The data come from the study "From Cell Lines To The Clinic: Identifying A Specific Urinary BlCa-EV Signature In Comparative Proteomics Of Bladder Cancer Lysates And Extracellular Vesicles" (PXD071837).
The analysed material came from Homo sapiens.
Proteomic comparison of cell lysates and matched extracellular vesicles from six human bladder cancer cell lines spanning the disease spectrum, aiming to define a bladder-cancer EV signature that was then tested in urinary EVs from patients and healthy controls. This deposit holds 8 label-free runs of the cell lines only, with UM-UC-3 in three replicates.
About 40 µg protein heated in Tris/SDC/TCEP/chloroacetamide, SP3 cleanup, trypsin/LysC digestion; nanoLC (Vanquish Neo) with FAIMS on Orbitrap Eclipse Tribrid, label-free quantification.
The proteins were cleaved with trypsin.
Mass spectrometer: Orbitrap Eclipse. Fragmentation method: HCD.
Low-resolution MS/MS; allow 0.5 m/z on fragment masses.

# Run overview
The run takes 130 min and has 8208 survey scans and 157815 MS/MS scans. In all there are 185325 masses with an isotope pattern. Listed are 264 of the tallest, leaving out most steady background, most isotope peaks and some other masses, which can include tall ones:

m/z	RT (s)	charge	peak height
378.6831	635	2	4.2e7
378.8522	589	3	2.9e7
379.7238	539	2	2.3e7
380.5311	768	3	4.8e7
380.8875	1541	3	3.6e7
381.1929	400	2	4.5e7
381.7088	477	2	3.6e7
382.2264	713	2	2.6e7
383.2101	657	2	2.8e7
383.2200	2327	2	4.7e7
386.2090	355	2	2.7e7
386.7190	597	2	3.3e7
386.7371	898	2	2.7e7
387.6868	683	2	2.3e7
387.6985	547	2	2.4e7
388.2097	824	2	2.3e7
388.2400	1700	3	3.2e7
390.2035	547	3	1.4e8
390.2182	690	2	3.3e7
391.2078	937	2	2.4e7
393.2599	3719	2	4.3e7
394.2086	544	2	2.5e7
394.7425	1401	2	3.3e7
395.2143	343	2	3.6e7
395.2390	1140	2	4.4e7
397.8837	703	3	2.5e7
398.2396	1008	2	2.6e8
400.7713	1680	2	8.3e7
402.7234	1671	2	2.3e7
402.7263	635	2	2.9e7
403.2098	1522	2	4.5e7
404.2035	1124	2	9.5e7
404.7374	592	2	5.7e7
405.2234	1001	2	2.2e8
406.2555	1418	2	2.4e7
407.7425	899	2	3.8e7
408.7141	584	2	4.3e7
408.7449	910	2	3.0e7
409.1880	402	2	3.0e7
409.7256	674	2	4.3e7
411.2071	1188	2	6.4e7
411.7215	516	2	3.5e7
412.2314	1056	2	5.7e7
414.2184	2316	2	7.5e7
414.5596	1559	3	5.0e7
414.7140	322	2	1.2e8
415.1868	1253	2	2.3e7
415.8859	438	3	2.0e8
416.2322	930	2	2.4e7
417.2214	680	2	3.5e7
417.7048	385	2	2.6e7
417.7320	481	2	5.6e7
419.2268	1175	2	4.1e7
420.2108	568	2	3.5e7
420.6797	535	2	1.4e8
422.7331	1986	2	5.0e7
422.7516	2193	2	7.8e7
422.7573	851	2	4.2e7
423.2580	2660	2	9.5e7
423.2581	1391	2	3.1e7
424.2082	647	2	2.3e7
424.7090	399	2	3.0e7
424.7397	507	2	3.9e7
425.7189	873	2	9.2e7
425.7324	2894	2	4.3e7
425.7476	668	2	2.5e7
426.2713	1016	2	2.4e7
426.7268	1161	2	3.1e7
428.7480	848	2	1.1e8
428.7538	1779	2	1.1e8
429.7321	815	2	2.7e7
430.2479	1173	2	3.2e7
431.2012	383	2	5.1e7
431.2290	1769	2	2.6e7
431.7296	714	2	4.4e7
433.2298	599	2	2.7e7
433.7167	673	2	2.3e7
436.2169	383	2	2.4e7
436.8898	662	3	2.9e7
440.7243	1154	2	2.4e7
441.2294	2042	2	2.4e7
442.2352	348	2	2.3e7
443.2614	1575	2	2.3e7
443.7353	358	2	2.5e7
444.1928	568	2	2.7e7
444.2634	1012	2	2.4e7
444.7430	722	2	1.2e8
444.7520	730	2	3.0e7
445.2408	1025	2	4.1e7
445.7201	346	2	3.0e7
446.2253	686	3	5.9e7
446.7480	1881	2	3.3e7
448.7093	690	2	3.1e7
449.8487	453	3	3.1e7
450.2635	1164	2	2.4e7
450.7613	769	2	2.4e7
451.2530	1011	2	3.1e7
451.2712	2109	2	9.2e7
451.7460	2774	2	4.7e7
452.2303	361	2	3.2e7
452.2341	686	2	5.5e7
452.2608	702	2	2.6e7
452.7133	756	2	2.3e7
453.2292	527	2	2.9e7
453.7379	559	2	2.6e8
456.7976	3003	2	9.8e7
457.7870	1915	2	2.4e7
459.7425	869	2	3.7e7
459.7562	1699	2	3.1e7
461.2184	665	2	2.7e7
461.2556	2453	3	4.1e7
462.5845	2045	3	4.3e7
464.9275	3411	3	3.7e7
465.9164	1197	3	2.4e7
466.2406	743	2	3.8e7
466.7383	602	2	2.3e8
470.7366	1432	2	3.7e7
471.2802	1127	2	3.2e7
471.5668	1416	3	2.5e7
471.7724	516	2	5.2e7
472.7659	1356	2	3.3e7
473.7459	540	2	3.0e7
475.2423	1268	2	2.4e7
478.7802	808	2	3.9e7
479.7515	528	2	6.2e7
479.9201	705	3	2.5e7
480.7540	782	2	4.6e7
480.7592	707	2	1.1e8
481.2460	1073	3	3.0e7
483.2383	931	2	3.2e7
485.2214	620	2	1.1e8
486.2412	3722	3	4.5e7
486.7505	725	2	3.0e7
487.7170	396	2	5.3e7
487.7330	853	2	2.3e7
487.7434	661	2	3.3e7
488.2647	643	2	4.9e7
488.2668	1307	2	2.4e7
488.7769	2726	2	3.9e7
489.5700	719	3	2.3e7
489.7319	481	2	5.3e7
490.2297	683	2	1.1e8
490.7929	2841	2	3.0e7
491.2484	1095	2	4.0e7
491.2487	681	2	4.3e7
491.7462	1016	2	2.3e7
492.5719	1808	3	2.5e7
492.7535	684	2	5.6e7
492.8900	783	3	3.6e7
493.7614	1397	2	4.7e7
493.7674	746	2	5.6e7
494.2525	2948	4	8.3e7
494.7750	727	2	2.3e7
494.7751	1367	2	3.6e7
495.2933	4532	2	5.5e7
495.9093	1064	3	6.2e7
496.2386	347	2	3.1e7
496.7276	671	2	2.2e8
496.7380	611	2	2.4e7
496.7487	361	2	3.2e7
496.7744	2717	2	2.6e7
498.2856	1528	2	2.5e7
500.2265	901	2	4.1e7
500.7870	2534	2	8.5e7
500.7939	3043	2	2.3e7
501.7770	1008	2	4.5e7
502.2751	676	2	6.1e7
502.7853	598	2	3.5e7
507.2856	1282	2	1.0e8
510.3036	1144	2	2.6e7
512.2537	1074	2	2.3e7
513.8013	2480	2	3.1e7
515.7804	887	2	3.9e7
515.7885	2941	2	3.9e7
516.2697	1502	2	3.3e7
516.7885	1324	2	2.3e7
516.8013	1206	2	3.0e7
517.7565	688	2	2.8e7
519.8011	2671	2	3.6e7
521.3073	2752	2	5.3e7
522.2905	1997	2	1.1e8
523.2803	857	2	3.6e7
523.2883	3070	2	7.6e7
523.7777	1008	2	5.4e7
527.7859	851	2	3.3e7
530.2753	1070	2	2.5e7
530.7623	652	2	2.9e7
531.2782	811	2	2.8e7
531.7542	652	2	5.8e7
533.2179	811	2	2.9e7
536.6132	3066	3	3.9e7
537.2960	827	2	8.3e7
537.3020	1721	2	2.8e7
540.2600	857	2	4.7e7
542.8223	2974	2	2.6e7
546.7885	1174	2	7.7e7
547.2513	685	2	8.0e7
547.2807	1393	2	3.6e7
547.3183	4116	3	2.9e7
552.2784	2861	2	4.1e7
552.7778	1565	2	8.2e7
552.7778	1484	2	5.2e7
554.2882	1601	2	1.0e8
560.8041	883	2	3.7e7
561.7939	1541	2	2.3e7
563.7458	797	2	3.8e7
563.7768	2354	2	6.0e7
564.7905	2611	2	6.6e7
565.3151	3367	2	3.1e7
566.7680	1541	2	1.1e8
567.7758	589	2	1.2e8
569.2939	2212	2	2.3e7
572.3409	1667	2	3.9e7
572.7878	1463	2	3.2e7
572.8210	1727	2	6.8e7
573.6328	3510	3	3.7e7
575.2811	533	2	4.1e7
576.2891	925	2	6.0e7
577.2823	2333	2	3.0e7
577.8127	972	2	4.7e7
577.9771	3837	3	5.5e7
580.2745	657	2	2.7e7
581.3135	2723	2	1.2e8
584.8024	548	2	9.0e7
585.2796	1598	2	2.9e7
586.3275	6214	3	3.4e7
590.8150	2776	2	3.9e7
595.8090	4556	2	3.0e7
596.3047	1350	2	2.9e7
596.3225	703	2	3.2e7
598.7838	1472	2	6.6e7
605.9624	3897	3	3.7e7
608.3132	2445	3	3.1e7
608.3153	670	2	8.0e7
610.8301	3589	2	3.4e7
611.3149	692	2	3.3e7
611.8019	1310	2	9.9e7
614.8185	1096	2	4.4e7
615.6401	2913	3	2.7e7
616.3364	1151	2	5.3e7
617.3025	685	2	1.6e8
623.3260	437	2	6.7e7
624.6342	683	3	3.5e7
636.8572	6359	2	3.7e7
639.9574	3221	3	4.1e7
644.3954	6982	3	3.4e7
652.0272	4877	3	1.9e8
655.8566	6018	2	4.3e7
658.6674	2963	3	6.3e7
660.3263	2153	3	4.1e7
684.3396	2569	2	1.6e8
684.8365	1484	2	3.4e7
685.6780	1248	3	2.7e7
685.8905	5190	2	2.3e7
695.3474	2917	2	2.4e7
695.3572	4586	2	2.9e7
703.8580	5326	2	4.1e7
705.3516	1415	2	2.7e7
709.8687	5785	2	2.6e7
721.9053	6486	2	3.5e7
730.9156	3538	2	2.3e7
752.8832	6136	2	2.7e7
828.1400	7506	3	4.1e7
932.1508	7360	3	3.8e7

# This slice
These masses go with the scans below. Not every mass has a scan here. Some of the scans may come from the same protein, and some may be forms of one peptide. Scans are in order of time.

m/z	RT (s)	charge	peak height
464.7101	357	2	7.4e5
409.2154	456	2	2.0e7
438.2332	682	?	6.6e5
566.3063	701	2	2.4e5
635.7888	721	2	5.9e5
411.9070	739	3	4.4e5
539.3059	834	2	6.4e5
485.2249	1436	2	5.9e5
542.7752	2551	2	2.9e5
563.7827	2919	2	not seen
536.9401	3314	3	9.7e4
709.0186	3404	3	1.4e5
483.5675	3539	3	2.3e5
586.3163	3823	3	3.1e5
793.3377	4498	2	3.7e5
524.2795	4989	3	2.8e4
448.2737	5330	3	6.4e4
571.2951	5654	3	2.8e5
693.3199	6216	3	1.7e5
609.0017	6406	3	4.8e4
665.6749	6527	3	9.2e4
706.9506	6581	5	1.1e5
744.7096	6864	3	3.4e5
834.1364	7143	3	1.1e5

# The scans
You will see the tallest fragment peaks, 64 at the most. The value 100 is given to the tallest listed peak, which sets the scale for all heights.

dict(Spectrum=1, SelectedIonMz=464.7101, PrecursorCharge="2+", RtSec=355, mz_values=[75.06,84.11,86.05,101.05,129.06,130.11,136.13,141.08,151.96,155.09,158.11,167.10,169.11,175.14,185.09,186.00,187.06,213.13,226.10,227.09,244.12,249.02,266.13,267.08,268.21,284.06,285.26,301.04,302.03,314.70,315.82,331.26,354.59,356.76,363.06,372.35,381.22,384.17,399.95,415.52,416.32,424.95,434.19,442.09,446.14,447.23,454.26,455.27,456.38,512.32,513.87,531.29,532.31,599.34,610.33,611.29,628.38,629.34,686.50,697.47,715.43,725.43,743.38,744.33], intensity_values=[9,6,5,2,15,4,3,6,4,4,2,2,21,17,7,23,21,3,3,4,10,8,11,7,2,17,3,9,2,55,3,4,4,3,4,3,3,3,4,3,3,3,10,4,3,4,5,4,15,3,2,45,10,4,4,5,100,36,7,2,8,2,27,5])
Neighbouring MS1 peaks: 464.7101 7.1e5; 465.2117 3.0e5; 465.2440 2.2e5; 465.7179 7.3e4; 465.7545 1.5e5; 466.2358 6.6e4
Proposed sequence: GQDPPSGDR
Probability correct: 0.99
Source protein: Major facilitator superfamily domain-containing protein 10 (MFSD10, Q14728)
Interpreted peaks:
628.38	y6
314.70	y6++
531.29	y5
629.34	y6 isotope
743.38	y7
186.00	b2
169.11	b2-NH3
284.06	b3-NH3
175.14	y1
266.13	y5++
434.19	y4
532.31	y5 isotope
301.04	b3
744.33	y7 isotope
610.33	y6-H2O
381.22	b4-NH3
725.43	y7-H2O

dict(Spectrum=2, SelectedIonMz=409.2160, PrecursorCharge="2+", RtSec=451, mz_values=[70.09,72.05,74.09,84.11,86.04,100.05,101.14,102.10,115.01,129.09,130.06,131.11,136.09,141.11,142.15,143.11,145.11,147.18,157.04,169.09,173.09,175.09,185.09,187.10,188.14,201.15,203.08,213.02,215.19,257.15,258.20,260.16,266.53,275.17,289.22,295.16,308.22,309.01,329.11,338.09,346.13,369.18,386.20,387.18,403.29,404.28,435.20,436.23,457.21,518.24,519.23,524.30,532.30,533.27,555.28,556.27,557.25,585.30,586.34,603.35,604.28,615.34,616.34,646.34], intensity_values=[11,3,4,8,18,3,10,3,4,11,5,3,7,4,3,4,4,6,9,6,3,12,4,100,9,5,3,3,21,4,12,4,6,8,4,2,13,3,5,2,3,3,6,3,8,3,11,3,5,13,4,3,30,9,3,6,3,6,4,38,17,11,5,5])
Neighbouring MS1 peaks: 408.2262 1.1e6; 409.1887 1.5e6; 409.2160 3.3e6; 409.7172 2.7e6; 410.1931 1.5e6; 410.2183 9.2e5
Proposed sequence: TIAPC[+57.0215]QK
Probability correct: 0.90
Source protein: Stress-70 protein, mitochondrial (HSPA9, P38646)
Interpreted peaks:
187.10	a2
603.35	y5
532.30	y4
215.19	b2
86.04	immonium L/I
604.28	y5 isotope
258.20	a3 or y2-NH3
70.09	immonium P
435.20	y3
129.09	y1-H2O
533.27	y4 isotope
275.17	y2
147.18	y1
257.15	y2-H2O
74.09	a1
436.23	y3 isotope

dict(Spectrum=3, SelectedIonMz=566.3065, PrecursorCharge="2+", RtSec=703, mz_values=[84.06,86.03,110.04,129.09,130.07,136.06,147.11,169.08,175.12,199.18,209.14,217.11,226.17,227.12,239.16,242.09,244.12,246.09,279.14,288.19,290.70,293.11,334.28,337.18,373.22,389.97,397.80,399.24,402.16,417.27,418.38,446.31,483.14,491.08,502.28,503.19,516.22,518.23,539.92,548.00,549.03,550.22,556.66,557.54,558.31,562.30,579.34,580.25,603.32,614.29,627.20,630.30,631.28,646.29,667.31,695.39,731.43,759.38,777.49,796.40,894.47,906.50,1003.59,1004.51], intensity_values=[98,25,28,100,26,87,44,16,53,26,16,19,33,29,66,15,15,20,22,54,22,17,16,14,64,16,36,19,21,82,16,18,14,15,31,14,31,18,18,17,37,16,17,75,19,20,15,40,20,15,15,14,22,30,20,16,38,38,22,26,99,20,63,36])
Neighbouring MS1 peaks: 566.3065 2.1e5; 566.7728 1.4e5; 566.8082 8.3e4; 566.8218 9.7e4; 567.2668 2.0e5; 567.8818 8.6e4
Proposed sequence: KPEYLQPEK
Probability correct: 0.99
Source protein: Palmitoyltransferase ZDHHC3 (ZDHHC3, Q9NYG2)
Interpreted peaks:
129.09	y1-H2O
136.06	immonium Y
557.54	precursor-H2O++
373.22	y3
1003.59	y8
147.11	y1
759.38	b6
1004.51	y8 isotope
226.17	b2
502.28	y8++
86.03	immonium L/I
631.28	b5
777.49	y6
906.50	y7
603.32	a5
518.23	b4
209.14	b2-NH3
614.29	y5 or b5-NH3
337.18	b3-H2O

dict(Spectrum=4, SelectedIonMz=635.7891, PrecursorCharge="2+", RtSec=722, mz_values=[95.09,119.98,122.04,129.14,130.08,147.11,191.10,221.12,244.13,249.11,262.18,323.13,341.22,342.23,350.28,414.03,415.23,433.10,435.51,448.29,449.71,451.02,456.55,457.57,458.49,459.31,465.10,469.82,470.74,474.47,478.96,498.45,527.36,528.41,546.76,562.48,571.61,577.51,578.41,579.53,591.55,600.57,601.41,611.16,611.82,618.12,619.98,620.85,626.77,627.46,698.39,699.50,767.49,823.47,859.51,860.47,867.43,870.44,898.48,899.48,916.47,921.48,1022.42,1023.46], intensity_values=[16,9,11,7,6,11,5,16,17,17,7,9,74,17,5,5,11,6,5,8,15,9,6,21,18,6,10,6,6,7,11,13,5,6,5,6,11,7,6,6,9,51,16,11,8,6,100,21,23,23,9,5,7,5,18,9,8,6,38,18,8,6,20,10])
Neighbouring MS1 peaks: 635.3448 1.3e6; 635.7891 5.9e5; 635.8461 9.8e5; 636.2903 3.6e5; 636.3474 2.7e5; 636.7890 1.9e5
Proposed sequence: EDPGAGGWQEPK
Probability correct: 0.95
Source protein: Trinucleotide repeat-containing gene 18 protein (TNRC18, O15417)
Interpreted peaks:
898.48	b9
626.77	precursor-H2O++
899.48	b9 isotope
244.13	y2
147.11	y1
571.61	y11++
129.14	y1-H2O
870.44	a9
527.36	b6

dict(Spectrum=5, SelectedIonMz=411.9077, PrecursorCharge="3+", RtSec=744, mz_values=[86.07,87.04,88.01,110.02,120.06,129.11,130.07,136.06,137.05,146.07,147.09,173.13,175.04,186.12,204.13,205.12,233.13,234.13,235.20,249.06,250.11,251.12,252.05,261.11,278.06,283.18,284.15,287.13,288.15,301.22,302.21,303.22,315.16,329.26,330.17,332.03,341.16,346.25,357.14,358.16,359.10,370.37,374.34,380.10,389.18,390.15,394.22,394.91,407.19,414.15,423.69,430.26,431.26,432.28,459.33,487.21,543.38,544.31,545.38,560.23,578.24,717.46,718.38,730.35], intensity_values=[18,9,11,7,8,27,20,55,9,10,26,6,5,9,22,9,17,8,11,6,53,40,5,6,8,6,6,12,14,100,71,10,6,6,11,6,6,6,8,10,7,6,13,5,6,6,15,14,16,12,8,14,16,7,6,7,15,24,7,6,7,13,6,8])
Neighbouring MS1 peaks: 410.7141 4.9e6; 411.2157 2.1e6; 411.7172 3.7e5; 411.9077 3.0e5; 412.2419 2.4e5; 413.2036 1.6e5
Proposed sequence: RIHPGGEVAAVK
Probability correct: 0.99
Source protein: Major facilitator superfamily domain-containing protein 10 (MFSD10, Q14728)
Interpreted peaks:
136.06	b2++
250.11	b7+++
129.11	a1 or y1-H2O
147.09	y1
544.31	b11++ or b5-NH3
204.13	b3++
86.07	immonium L/I
407.19	b3
543.38	b5-H2O
374.34	b7++
414.15	y9++
423.69	b8++
110.02	immonium H
389.18	b3-H2O
459.33	b9++

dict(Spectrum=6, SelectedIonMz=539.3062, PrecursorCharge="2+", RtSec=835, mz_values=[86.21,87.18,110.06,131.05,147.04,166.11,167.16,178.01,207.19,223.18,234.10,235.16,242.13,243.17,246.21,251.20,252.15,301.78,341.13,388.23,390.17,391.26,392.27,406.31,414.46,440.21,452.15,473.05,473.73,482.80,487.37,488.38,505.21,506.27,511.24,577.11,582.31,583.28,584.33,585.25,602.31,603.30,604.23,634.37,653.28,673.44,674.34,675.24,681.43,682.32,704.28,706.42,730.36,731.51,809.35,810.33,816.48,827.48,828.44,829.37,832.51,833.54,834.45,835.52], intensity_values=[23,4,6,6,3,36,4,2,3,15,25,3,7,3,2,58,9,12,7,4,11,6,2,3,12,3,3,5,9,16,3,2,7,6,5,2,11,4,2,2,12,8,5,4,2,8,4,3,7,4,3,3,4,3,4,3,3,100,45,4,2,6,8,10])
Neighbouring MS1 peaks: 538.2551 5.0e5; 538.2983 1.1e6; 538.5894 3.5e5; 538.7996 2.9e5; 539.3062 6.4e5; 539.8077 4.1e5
Relative to scan 5, the neutral mass is about 156.10 Da lighter. Recurring here: that scan's y1 and y9++. Shifted by that mass: scan 5's b3 to 251.20 (b2 here).
Proposed sequence: IHPGGEVAAVK
Probability correct: 0.99
Source protein: Major facilitator superfamily domain-containing protein 10 (MFSD10, Q14728)
Interpreted peaks:
827.48	y9
251.20	b2
828.44	y9 isotope
482.80	y10++
223.18	a2
414.46	y9++
473.73	y10-H2O++
673.44	y7
110.06	immonium H
674.34	y7 isotope
730.36	y8
388.23	y4
147.04	y1
487.37	y5
832.51	b9
246.21	y2

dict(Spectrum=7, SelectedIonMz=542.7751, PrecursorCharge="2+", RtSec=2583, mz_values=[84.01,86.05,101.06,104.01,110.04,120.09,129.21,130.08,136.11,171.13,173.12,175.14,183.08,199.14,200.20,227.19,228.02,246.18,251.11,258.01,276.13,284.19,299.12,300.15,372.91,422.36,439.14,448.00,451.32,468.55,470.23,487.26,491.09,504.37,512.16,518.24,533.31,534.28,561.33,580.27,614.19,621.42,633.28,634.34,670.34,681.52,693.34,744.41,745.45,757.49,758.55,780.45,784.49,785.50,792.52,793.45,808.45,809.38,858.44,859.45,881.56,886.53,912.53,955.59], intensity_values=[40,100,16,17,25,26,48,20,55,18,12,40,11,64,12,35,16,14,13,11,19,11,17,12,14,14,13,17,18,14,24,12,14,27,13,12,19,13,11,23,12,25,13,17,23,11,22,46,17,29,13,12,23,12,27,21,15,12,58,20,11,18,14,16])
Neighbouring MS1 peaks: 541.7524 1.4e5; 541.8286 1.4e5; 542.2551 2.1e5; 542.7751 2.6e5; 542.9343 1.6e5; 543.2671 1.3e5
Proposed sequence: EPYPQPPTR
Probability correct: 0.85
Source protein: Endogenous retrovirus group K member 8 Gag polyprotein (ERVK-8, P62685)
Interpreted peaks:
199.14	a2
858.44	y7
136.11	immonium Y
175.14	y1
227.19	b2
470.23	y4
580.27	y5-H2O
859.45	y7 isotope
276.13	y2
955.59	y8
487.26	b4

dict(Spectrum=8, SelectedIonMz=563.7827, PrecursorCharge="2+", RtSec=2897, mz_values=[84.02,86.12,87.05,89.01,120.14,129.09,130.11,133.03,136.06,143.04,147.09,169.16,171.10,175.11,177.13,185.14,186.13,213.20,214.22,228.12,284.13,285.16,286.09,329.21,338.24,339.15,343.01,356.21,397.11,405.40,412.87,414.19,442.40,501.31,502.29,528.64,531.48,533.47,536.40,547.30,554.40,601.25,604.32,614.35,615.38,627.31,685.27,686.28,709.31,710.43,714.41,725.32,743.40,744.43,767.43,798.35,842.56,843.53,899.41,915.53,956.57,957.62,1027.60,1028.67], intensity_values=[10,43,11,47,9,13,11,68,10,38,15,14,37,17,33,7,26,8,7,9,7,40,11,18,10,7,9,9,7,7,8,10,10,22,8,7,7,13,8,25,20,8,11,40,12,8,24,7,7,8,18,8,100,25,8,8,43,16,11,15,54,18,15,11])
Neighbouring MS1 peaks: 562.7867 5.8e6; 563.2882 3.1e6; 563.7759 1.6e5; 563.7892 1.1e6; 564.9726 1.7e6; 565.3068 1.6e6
Proposed sequence: LNTIMDYTR
Probability correct: 0.60
Source protein: Multidrug resistance-associated protein 1 (ABCC1, P33527) (or a close relative), if the peptide is right
Interpreted peaks:
685.27	y5
554.40	y4
329.21	b3
175.11	y1
899.41	y7
136.06	immonium Y
442.40	b4
228.12	b2
798.35	y6
536.40	y4-H2O
686.28	y5 isotope

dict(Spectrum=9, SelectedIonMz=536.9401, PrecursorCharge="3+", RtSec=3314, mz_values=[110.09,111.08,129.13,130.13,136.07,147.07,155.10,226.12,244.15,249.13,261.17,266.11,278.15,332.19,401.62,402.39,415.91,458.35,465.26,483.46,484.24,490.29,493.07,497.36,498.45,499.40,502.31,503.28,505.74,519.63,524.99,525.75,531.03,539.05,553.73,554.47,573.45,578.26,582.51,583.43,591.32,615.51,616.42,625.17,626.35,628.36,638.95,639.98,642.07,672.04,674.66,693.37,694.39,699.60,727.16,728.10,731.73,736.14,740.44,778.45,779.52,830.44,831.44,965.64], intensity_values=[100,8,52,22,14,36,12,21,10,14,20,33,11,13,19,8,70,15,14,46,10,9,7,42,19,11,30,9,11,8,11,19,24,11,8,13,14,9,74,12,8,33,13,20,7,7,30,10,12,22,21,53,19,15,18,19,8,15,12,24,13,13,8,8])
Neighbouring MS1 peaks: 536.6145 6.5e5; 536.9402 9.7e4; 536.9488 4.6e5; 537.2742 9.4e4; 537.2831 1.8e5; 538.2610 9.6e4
Proposed sequence: MVFSNNDEGLINKK
Probability correct: 0.98
Source protein: F-box/LRR-repeat protein 2 (FBXL2, Q9UKC9)
Interpreted peaks:
693.37	b6
129.13	y1-H2O
147.07	y1
615.51	y5
502.31	y4
531.03	precursor-H2O+++
694.39	b6 isotope
401.62	y7++
465.26	b4
554.47	b10++
503.28	y4 isotope
731.73	b13++

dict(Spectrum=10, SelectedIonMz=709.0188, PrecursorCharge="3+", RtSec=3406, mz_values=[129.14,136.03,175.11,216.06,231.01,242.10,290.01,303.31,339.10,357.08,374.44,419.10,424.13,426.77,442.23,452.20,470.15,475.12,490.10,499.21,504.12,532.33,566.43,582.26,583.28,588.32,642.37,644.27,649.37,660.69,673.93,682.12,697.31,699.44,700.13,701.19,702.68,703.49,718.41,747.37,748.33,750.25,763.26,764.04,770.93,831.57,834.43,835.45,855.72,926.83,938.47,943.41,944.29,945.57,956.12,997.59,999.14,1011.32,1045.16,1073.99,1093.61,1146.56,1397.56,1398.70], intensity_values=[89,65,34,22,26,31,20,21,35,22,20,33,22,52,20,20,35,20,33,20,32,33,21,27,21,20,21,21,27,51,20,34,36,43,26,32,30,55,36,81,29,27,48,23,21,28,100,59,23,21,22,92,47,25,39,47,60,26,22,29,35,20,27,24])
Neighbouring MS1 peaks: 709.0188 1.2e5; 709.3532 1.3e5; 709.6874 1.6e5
Proposed sequence: QSGTLLKPTDSYSSQLEDR
Probability correct: 0.99
Source protein: Transmembrane channel-like protein 7 (TMC7, Q7Z402)
Interpreted peaks:
834.43	y7
747.37	y6
136.03	immonium Y
999.14	y18++
835.45	y7 isotope
763.26	y13++
997.59	y8
699.44	y12++
175.11	y1
532.33	y4
419.10	y3
748.33	y6 isotope
1397.56	y12
582.26	b6-H2O
1398.70	y12 isotope
357.08	b4-NH3
216.06	b2
926.83	y16++
499.21	y8++
374.44	y6++

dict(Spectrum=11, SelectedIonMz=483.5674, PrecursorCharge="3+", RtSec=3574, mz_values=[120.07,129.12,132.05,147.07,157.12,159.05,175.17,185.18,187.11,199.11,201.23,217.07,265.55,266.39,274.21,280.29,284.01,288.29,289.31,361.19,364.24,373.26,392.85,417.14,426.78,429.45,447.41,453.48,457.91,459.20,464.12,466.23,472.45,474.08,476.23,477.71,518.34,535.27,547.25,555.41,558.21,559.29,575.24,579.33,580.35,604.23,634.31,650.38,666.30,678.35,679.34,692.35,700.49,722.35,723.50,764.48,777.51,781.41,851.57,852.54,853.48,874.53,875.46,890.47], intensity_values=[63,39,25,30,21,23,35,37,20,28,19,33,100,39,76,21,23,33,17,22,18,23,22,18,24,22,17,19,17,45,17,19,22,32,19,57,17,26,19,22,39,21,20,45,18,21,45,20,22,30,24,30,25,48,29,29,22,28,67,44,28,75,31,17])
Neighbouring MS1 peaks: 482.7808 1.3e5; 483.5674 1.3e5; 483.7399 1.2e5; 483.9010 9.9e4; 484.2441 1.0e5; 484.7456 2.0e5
Proposed sequence: DTASLSTTPSESPR
Probability correct: 0.75
Other possibilities: KEDVSESVGASGQR, 0.05
Source protein: Gephyrin (GPHN, Q9NQX3), if the peptide is right
Interpreted peaks under the best match:
874.53	y8 or b9
477.71	precursor-H2O+++
175.17	y1
217.07	b2
288.29	b3 or y5++
777.51	b8
472.45	b10-H2O++ or y9-H2O++
575.24	y5 or b6

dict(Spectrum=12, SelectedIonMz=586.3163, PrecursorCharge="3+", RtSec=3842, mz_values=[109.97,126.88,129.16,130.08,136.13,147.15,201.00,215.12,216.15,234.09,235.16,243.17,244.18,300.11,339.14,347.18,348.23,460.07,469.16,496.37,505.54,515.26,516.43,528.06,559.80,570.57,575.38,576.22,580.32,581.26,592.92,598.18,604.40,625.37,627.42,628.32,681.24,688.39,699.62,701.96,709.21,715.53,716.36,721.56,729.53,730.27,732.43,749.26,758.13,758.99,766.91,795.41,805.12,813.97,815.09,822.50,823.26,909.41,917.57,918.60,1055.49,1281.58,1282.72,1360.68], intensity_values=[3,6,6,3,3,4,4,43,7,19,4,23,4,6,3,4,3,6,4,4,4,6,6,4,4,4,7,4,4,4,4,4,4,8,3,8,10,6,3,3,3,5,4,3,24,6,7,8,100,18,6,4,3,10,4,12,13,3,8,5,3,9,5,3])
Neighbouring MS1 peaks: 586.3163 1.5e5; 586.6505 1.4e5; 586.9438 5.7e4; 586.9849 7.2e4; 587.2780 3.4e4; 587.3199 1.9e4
Proposed sequence: LEGPGEQETKLDLISK
Probability correct: 0.99
Source protein: Equilibrative nucleoside transporter 1 (SLC29A1, Q99808)
Interpreted peaks:
758.13	y14++
215.12	a2
729.53	y13++
243.17	b2
234.09	y2
823.26	b8-NH3
822.50	y15++
681.24	y12++
749.26	y14-H2O++ or y14-NH3++
917.57	y8
575.38	y5
300.11	b3
688.39	y6
129.16	y1-H2O
918.60	y8 isotope
347.18	y3
576.22	y5 isotope
147.15	y1
1360.68	y12

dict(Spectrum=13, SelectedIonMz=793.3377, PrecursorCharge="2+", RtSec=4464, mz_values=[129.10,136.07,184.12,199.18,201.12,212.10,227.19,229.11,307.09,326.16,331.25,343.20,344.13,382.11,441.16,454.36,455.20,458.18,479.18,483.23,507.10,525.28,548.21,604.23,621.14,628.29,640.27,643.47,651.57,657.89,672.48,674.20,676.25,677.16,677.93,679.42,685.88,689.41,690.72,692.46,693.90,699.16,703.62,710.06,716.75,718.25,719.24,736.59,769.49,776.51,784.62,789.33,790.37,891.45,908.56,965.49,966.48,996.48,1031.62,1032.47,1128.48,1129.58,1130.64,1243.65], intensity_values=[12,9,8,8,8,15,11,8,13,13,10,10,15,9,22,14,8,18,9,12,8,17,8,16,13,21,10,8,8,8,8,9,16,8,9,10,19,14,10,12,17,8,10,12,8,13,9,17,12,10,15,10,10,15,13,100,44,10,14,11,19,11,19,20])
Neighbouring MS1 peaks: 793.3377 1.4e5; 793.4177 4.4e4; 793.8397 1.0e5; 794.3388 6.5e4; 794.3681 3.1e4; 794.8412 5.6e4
Proposed sequence: NPMDYPVEDAFC[+57.0215]K
Probability correct: 0.99
Source protein: Retinoic acid-induced protein 3 (GPRC5A, Q8NFJ5)
Interpreted peaks:
965.49	y8
966.48	y8 isotope
441.16	b4-NH3
1243.65	y10
1128.48	y9
458.18	b4
525.28	y4
736.59	y12++
604.23	b5-NH3
784.62	precursor-H2O++
212.10	b2
454.36	y3
621.14	b5
326.16	b3-NH3
307.09	y2
718.25	b6
483.23	y8++
129.10	y1-H2O
1129.58	y9 isotope
789.33	a7
640.27	y5
343.20	b3
136.07	immonium Y
184.12	a2
507.10	y4-H2O

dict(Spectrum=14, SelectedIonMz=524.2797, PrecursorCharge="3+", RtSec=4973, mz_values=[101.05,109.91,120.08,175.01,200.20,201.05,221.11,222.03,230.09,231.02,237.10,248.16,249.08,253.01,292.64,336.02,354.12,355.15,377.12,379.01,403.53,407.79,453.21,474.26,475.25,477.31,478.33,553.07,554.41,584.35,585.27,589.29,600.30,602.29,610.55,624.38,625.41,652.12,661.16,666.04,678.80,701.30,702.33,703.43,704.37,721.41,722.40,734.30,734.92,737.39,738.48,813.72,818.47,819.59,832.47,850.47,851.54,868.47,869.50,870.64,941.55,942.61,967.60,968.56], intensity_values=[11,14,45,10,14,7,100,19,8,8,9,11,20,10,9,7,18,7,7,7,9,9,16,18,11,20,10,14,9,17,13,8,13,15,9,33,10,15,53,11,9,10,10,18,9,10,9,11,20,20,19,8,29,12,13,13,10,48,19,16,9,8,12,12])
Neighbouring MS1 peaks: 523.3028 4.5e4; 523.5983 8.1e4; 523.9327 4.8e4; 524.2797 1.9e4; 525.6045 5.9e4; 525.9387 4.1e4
Proposed sequence: VPPAIN[+0.9840]QFTQALDR
Probability correct: 0.75
Other possibilities: VPPAINQ[+0.9840]FTQALDR, 0.20
Source protein: Large ribosomal subunit protein eL8 (RPL7A, P62424)
Interpreted peaks under the best match:
868.47	b8
120.08	immonium F
869.50	b8 isotope
703.43	y6
474.26	y4
584.35	y5-H2O
602.29	y5
850.47	y7
721.41	b7
175.01	y1
704.37	y6 isotope

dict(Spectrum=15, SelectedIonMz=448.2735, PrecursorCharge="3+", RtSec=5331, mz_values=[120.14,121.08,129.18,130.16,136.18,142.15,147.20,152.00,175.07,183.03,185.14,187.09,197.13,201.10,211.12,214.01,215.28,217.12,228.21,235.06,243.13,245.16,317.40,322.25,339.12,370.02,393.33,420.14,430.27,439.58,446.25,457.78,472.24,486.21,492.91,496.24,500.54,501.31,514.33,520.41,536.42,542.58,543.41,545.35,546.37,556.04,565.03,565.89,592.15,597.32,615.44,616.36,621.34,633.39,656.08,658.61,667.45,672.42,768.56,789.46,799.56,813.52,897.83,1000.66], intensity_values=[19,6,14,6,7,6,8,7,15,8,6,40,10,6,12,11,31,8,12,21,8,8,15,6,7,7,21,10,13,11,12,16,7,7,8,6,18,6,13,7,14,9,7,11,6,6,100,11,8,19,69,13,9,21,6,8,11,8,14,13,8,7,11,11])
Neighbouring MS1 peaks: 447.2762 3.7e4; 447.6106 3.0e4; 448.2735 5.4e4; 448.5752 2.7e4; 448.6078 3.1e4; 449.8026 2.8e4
Proposed sequence: LTTLELLEVRR
Probability correct: 0.99
Source protein: Spectrin beta chain, non-erythrocytic 1 (SPTBN1, Q01082)
Interpreted peaks:
565.03	y9++
615.44	y10++
187.09	a2
215.28	b2 or b4++
175.07	y1
514.33	y8++
430.27	y3
197.13	b2-H2O
672.42	y5

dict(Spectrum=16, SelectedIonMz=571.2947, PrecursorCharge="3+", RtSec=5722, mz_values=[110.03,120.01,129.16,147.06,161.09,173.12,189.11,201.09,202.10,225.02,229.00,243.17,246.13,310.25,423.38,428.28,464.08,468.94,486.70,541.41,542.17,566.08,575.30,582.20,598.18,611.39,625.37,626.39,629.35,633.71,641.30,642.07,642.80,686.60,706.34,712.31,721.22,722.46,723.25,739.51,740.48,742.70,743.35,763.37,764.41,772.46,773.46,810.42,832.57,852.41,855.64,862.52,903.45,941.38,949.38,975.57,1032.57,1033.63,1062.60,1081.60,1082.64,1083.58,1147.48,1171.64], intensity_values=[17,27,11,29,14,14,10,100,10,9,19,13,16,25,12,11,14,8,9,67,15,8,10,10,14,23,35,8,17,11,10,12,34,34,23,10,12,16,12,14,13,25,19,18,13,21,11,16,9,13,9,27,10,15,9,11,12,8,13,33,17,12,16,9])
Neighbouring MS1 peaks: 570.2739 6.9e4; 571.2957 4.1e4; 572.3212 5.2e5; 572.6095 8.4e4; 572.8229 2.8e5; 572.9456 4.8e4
Proposed sequence: TSIESLPELIHAC[+57.0215]GGK
Probability correct: 0.99
Source protein: Activating signal cointegrator 1 complex subunit 3 (ASCC3, Q8N3C0)
Interpreted peaks:
541.41	y10++
1081.60	y10
147.06	y1
706.34	y13++
629.35	y6
110.03	immonium H
1082.64	y10 isotope
161.09	a2
598.18	y11++
243.17	y3-H2O
428.28	y8++ or y12+++
129.16	y1-H2O
189.11	b2
641.30	y12++
855.64	y8

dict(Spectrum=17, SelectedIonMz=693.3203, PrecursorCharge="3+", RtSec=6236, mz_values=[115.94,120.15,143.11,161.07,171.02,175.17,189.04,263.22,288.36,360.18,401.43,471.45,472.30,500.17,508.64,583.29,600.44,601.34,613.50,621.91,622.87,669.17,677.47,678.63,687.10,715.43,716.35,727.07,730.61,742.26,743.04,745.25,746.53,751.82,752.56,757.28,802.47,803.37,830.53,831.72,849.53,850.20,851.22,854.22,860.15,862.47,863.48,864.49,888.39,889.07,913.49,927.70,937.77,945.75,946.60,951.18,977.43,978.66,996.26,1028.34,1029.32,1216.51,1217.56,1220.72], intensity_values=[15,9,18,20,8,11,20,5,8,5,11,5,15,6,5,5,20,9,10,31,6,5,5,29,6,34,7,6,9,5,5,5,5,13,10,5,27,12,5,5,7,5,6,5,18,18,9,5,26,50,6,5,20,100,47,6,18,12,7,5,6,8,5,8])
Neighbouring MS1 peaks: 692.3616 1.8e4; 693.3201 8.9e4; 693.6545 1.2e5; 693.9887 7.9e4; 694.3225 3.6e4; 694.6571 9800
Proposed sequence: unknown

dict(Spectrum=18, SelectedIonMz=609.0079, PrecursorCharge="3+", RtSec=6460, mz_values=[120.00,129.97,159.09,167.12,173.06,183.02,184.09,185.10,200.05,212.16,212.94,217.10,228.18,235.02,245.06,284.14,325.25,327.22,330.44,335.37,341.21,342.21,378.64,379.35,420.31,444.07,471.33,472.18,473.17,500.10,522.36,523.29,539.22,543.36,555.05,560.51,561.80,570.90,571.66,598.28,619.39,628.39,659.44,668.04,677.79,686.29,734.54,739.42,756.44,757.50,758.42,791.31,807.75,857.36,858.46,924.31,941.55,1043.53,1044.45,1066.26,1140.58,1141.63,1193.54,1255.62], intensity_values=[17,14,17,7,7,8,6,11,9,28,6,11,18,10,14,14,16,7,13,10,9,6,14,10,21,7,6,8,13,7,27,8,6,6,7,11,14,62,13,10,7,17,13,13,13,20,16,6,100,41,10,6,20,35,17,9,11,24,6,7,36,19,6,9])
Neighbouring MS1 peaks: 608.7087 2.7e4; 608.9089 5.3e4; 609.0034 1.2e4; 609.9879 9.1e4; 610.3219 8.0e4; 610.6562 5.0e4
Proposed sequence: INIILSETDRDPLQVV
Probability correct: 0.90
Source protein: NIF3-like protein 1 (NIF3L1, Q9GZT8)
Interpreted peaks:
686.29	y12++
228.18	b2
941.55	y8
217.10	y2
341.21	b3
200.05	a2
327.22	y3-H2O
471.33	y8++

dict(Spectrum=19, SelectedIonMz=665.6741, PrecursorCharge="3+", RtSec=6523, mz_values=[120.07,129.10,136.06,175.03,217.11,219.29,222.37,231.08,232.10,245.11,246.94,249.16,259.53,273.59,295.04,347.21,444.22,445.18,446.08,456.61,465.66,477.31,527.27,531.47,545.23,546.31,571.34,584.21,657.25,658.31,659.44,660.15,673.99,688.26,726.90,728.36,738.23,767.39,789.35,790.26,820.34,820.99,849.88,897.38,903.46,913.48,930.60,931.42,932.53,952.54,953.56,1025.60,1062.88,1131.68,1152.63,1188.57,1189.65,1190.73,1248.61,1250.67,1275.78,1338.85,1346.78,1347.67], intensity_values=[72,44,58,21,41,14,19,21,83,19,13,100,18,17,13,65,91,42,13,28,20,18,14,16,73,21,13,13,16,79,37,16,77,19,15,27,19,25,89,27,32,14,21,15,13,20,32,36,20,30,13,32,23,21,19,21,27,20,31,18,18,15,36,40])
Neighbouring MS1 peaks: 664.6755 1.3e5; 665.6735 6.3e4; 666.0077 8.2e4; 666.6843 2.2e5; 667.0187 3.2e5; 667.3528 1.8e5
Proposed sequence: EFPFKPPSIYMITPN[+0.9840]GR
Probability correct: 0.99
Source protein: Ubiquitin-conjugating enzyme E2 J2 (UBE2J2, Q8N2K1)
Interpreted peaks:
249.16	a2
444.22	y4
789.35	y7
232.10	y2
658.31	y6
673.99	y12++
545.23	y5
120.07	immonium F
347.21	y3
136.06	immonium Y
659.44	y6 isotope
1346.78	y12
930.60	b8
952.54	y8
790.26	y7 isotope
728.36	b6-H2O
767.39	b13-H2O++
546.31	y5 isotope
1188.57	b10-H2O
175.03	y1
465.66	b8++
913.48	b8-NH3
738.23	y13++
1152.63	y10
527.27	y5-H2O
953.56	y8 isotope

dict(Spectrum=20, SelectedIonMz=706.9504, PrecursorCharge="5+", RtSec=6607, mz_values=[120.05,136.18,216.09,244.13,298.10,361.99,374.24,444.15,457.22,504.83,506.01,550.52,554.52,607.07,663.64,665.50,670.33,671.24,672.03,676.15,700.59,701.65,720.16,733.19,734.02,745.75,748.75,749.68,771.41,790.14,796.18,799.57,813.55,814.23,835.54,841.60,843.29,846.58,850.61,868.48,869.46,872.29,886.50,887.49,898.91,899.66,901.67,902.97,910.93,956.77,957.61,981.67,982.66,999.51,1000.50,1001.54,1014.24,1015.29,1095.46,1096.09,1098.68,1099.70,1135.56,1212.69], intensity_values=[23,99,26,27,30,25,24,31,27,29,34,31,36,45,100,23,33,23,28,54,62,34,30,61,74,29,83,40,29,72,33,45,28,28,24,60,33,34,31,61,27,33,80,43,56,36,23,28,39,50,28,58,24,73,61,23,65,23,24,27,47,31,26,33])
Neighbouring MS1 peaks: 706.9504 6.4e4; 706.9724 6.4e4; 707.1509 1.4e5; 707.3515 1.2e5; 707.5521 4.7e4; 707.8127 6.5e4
Proposed sequence: FAHTNVESLVNEYDDN[+0.9840]GEGIILFRPSHLTNK
Probability correct: 0.95
Source protein: Protein disulfide-isomerase A3 (PDIA3, P30101)
Interpreted peaks:
663.64	y11++
136.18	immonium Y
748.75	y13++
886.50	b8
999.51	b9
1014.24	y18++
841.60	y15++
898.91	y16++
956.77	y17++
1098.68	b10
607.07	b11++ or y10++
799.57	b7
887.49	b8 isotope
670.33	b6
1212.69	y10 or b11
720.16	y12++
771.41	a7
457.22	b4
244.13	y2-NH3
1095.46	y19++ or b20-NH3++
120.05	immonium F

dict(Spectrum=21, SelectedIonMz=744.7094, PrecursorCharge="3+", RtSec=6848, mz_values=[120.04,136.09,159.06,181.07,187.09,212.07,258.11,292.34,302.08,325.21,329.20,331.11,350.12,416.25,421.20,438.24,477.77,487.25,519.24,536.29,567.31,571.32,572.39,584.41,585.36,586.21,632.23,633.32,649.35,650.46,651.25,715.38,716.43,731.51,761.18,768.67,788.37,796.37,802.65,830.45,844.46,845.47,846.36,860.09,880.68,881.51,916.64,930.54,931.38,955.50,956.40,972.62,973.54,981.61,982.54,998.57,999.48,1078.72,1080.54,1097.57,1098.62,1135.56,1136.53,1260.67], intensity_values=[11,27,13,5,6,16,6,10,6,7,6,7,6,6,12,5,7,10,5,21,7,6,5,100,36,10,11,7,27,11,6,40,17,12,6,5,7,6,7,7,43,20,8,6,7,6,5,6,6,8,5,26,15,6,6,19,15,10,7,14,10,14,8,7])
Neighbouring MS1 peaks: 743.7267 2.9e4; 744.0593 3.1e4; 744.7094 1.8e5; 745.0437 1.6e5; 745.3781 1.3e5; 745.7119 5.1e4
Proposed sequence: PNPNLLFSDVYQEMPAQLR
Probability correct: 0.99
Source protein: 2-oxoisovalerate dehydrogenase subunit alpha, mitochondrial (BCKDHA, P12694)
Interpreted peaks:
584.41	y5
844.46	y7
715.38	y6
585.36	y5 isotope
649.35	b6
136.09	immonium Y
972.62	y8
536.29	b5
845.47	y7 isotope
998.57	b9
716.43	y6 isotope
212.07	b2
973.54	y8 isotope
999.48	b9 isotope
1097.57	b10
1135.56	y9
650.46	b6 isotope
120.04	immonium F
1098.62	b10 isotope
487.25	y4
1136.53	y9 isotope
955.50	y8-NH3
1260.67	b11
1080.54	b10-NH3
567.31	y5-NH3
416.25	y3
796.37	b7
519.24	b5-NH3
956.40	y8-NH3 isotope

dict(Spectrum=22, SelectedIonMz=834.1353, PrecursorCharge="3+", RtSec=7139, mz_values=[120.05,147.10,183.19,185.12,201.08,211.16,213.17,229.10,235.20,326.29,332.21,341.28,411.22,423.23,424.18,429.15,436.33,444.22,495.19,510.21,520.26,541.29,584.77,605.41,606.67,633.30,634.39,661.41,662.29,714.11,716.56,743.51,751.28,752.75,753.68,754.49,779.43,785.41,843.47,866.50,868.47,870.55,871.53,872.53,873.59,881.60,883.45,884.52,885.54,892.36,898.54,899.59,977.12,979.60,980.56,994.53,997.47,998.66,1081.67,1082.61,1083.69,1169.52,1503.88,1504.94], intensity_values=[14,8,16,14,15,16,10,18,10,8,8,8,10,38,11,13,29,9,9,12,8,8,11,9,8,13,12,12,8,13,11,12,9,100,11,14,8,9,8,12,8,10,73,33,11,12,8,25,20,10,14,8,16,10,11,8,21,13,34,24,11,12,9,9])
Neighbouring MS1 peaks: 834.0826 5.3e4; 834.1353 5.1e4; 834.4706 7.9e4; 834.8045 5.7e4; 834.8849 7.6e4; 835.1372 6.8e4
Proposed sequence: DLVTVEQVLPPVEPIPLGELSQK
Probability correct: 0.90
Source protein: Protein FAM83F (FAM83F, Q8NEG4)
Interpreted peaks:
752.75	y14++
871.53	y8
1081.67	y10
872.53	y8 isotope
436.33	y8++
884.52	b8
1082.61	y10 isotope
997.47	b9
229.10	b2
211.16	b2-H2O
201.08	a2
998.66	b9 isotope
429.15	b4
866.50	b8-H2O
743.51	y14-H2O++
510.21	b5-H2O
661.41	y6
980.56	b9-NH3
979.60	b9-H2O
411.22	b4-H2O
785.41	b7
1503.88	y14
1504.94	y14 isotope
147.10	y1
541.29	y10++

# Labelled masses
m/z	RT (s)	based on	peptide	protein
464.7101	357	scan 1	GQDPPSGDR	MFSD10
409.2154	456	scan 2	TIAPC[+57.0215]QK	HSPA9
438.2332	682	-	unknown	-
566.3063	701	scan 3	KPEYLQPEK	ZDHHC3
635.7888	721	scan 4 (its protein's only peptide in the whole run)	EDPGAGGWQEPK	TNRC18 (rests on one peptide)
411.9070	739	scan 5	RIHPGGEVAAVK	MFSD10
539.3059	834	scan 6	IHPGGEVAAVK	MFSD10
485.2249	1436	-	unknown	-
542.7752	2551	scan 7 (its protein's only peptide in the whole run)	EPYPQPPTR	ERVK-8 (rests on one peptide)
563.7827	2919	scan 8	LNTIMDYTR (uncertain)	ABCC1 (or a close relative), if the peptide is right
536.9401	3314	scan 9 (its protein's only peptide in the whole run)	MVFSNNDEGLINKK	FBXL2 (rests on one peptide)
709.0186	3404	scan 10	QSGTLLKPTDSYSSQLEDR	TMC7
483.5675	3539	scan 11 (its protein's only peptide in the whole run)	DTASLSTTPSESPR (uncertain)	GPHN, if the peptide is right (rests on one peptide)
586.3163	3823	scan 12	LEGPGEQETKLDLISK	SLC29A1
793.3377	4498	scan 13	NPMDYPVEDAFC[+57.0215]K	GPRC5A
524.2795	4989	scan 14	VPPAIN[+0.9840]QFTQALDR (site uncertain)	RPL7A
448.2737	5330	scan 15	LTTLELLEVRR	SPTBN1
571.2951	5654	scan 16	TSIESLPELIHAC[+57.0215]GGK	ASCC3
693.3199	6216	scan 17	unknown	-
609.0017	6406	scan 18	INIILSETDRDPLQVV	NIF3L1
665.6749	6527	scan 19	EFPFKPPSIYMITPN[+0.9840]GR	UBE2J2
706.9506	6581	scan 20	FAHTNVESLVNEYDDN[+0.9840]GEGIILFRPSHLTNK	PDIA3
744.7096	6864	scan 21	PNPNLLFSDVYQEMPAQLR	BCKDHA
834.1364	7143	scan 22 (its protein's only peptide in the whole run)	DLVTVEQVLPPVEPIPLGELSQK	FAM83F (rests on one peptide)

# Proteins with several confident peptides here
- Scans 1, 5 and 6: 3 peptides of Major facilitator superfamily domain-containing protein 10 (MFSD10, Q14728). These scans cover residues 260-268 and 329-340 of its 455 residues.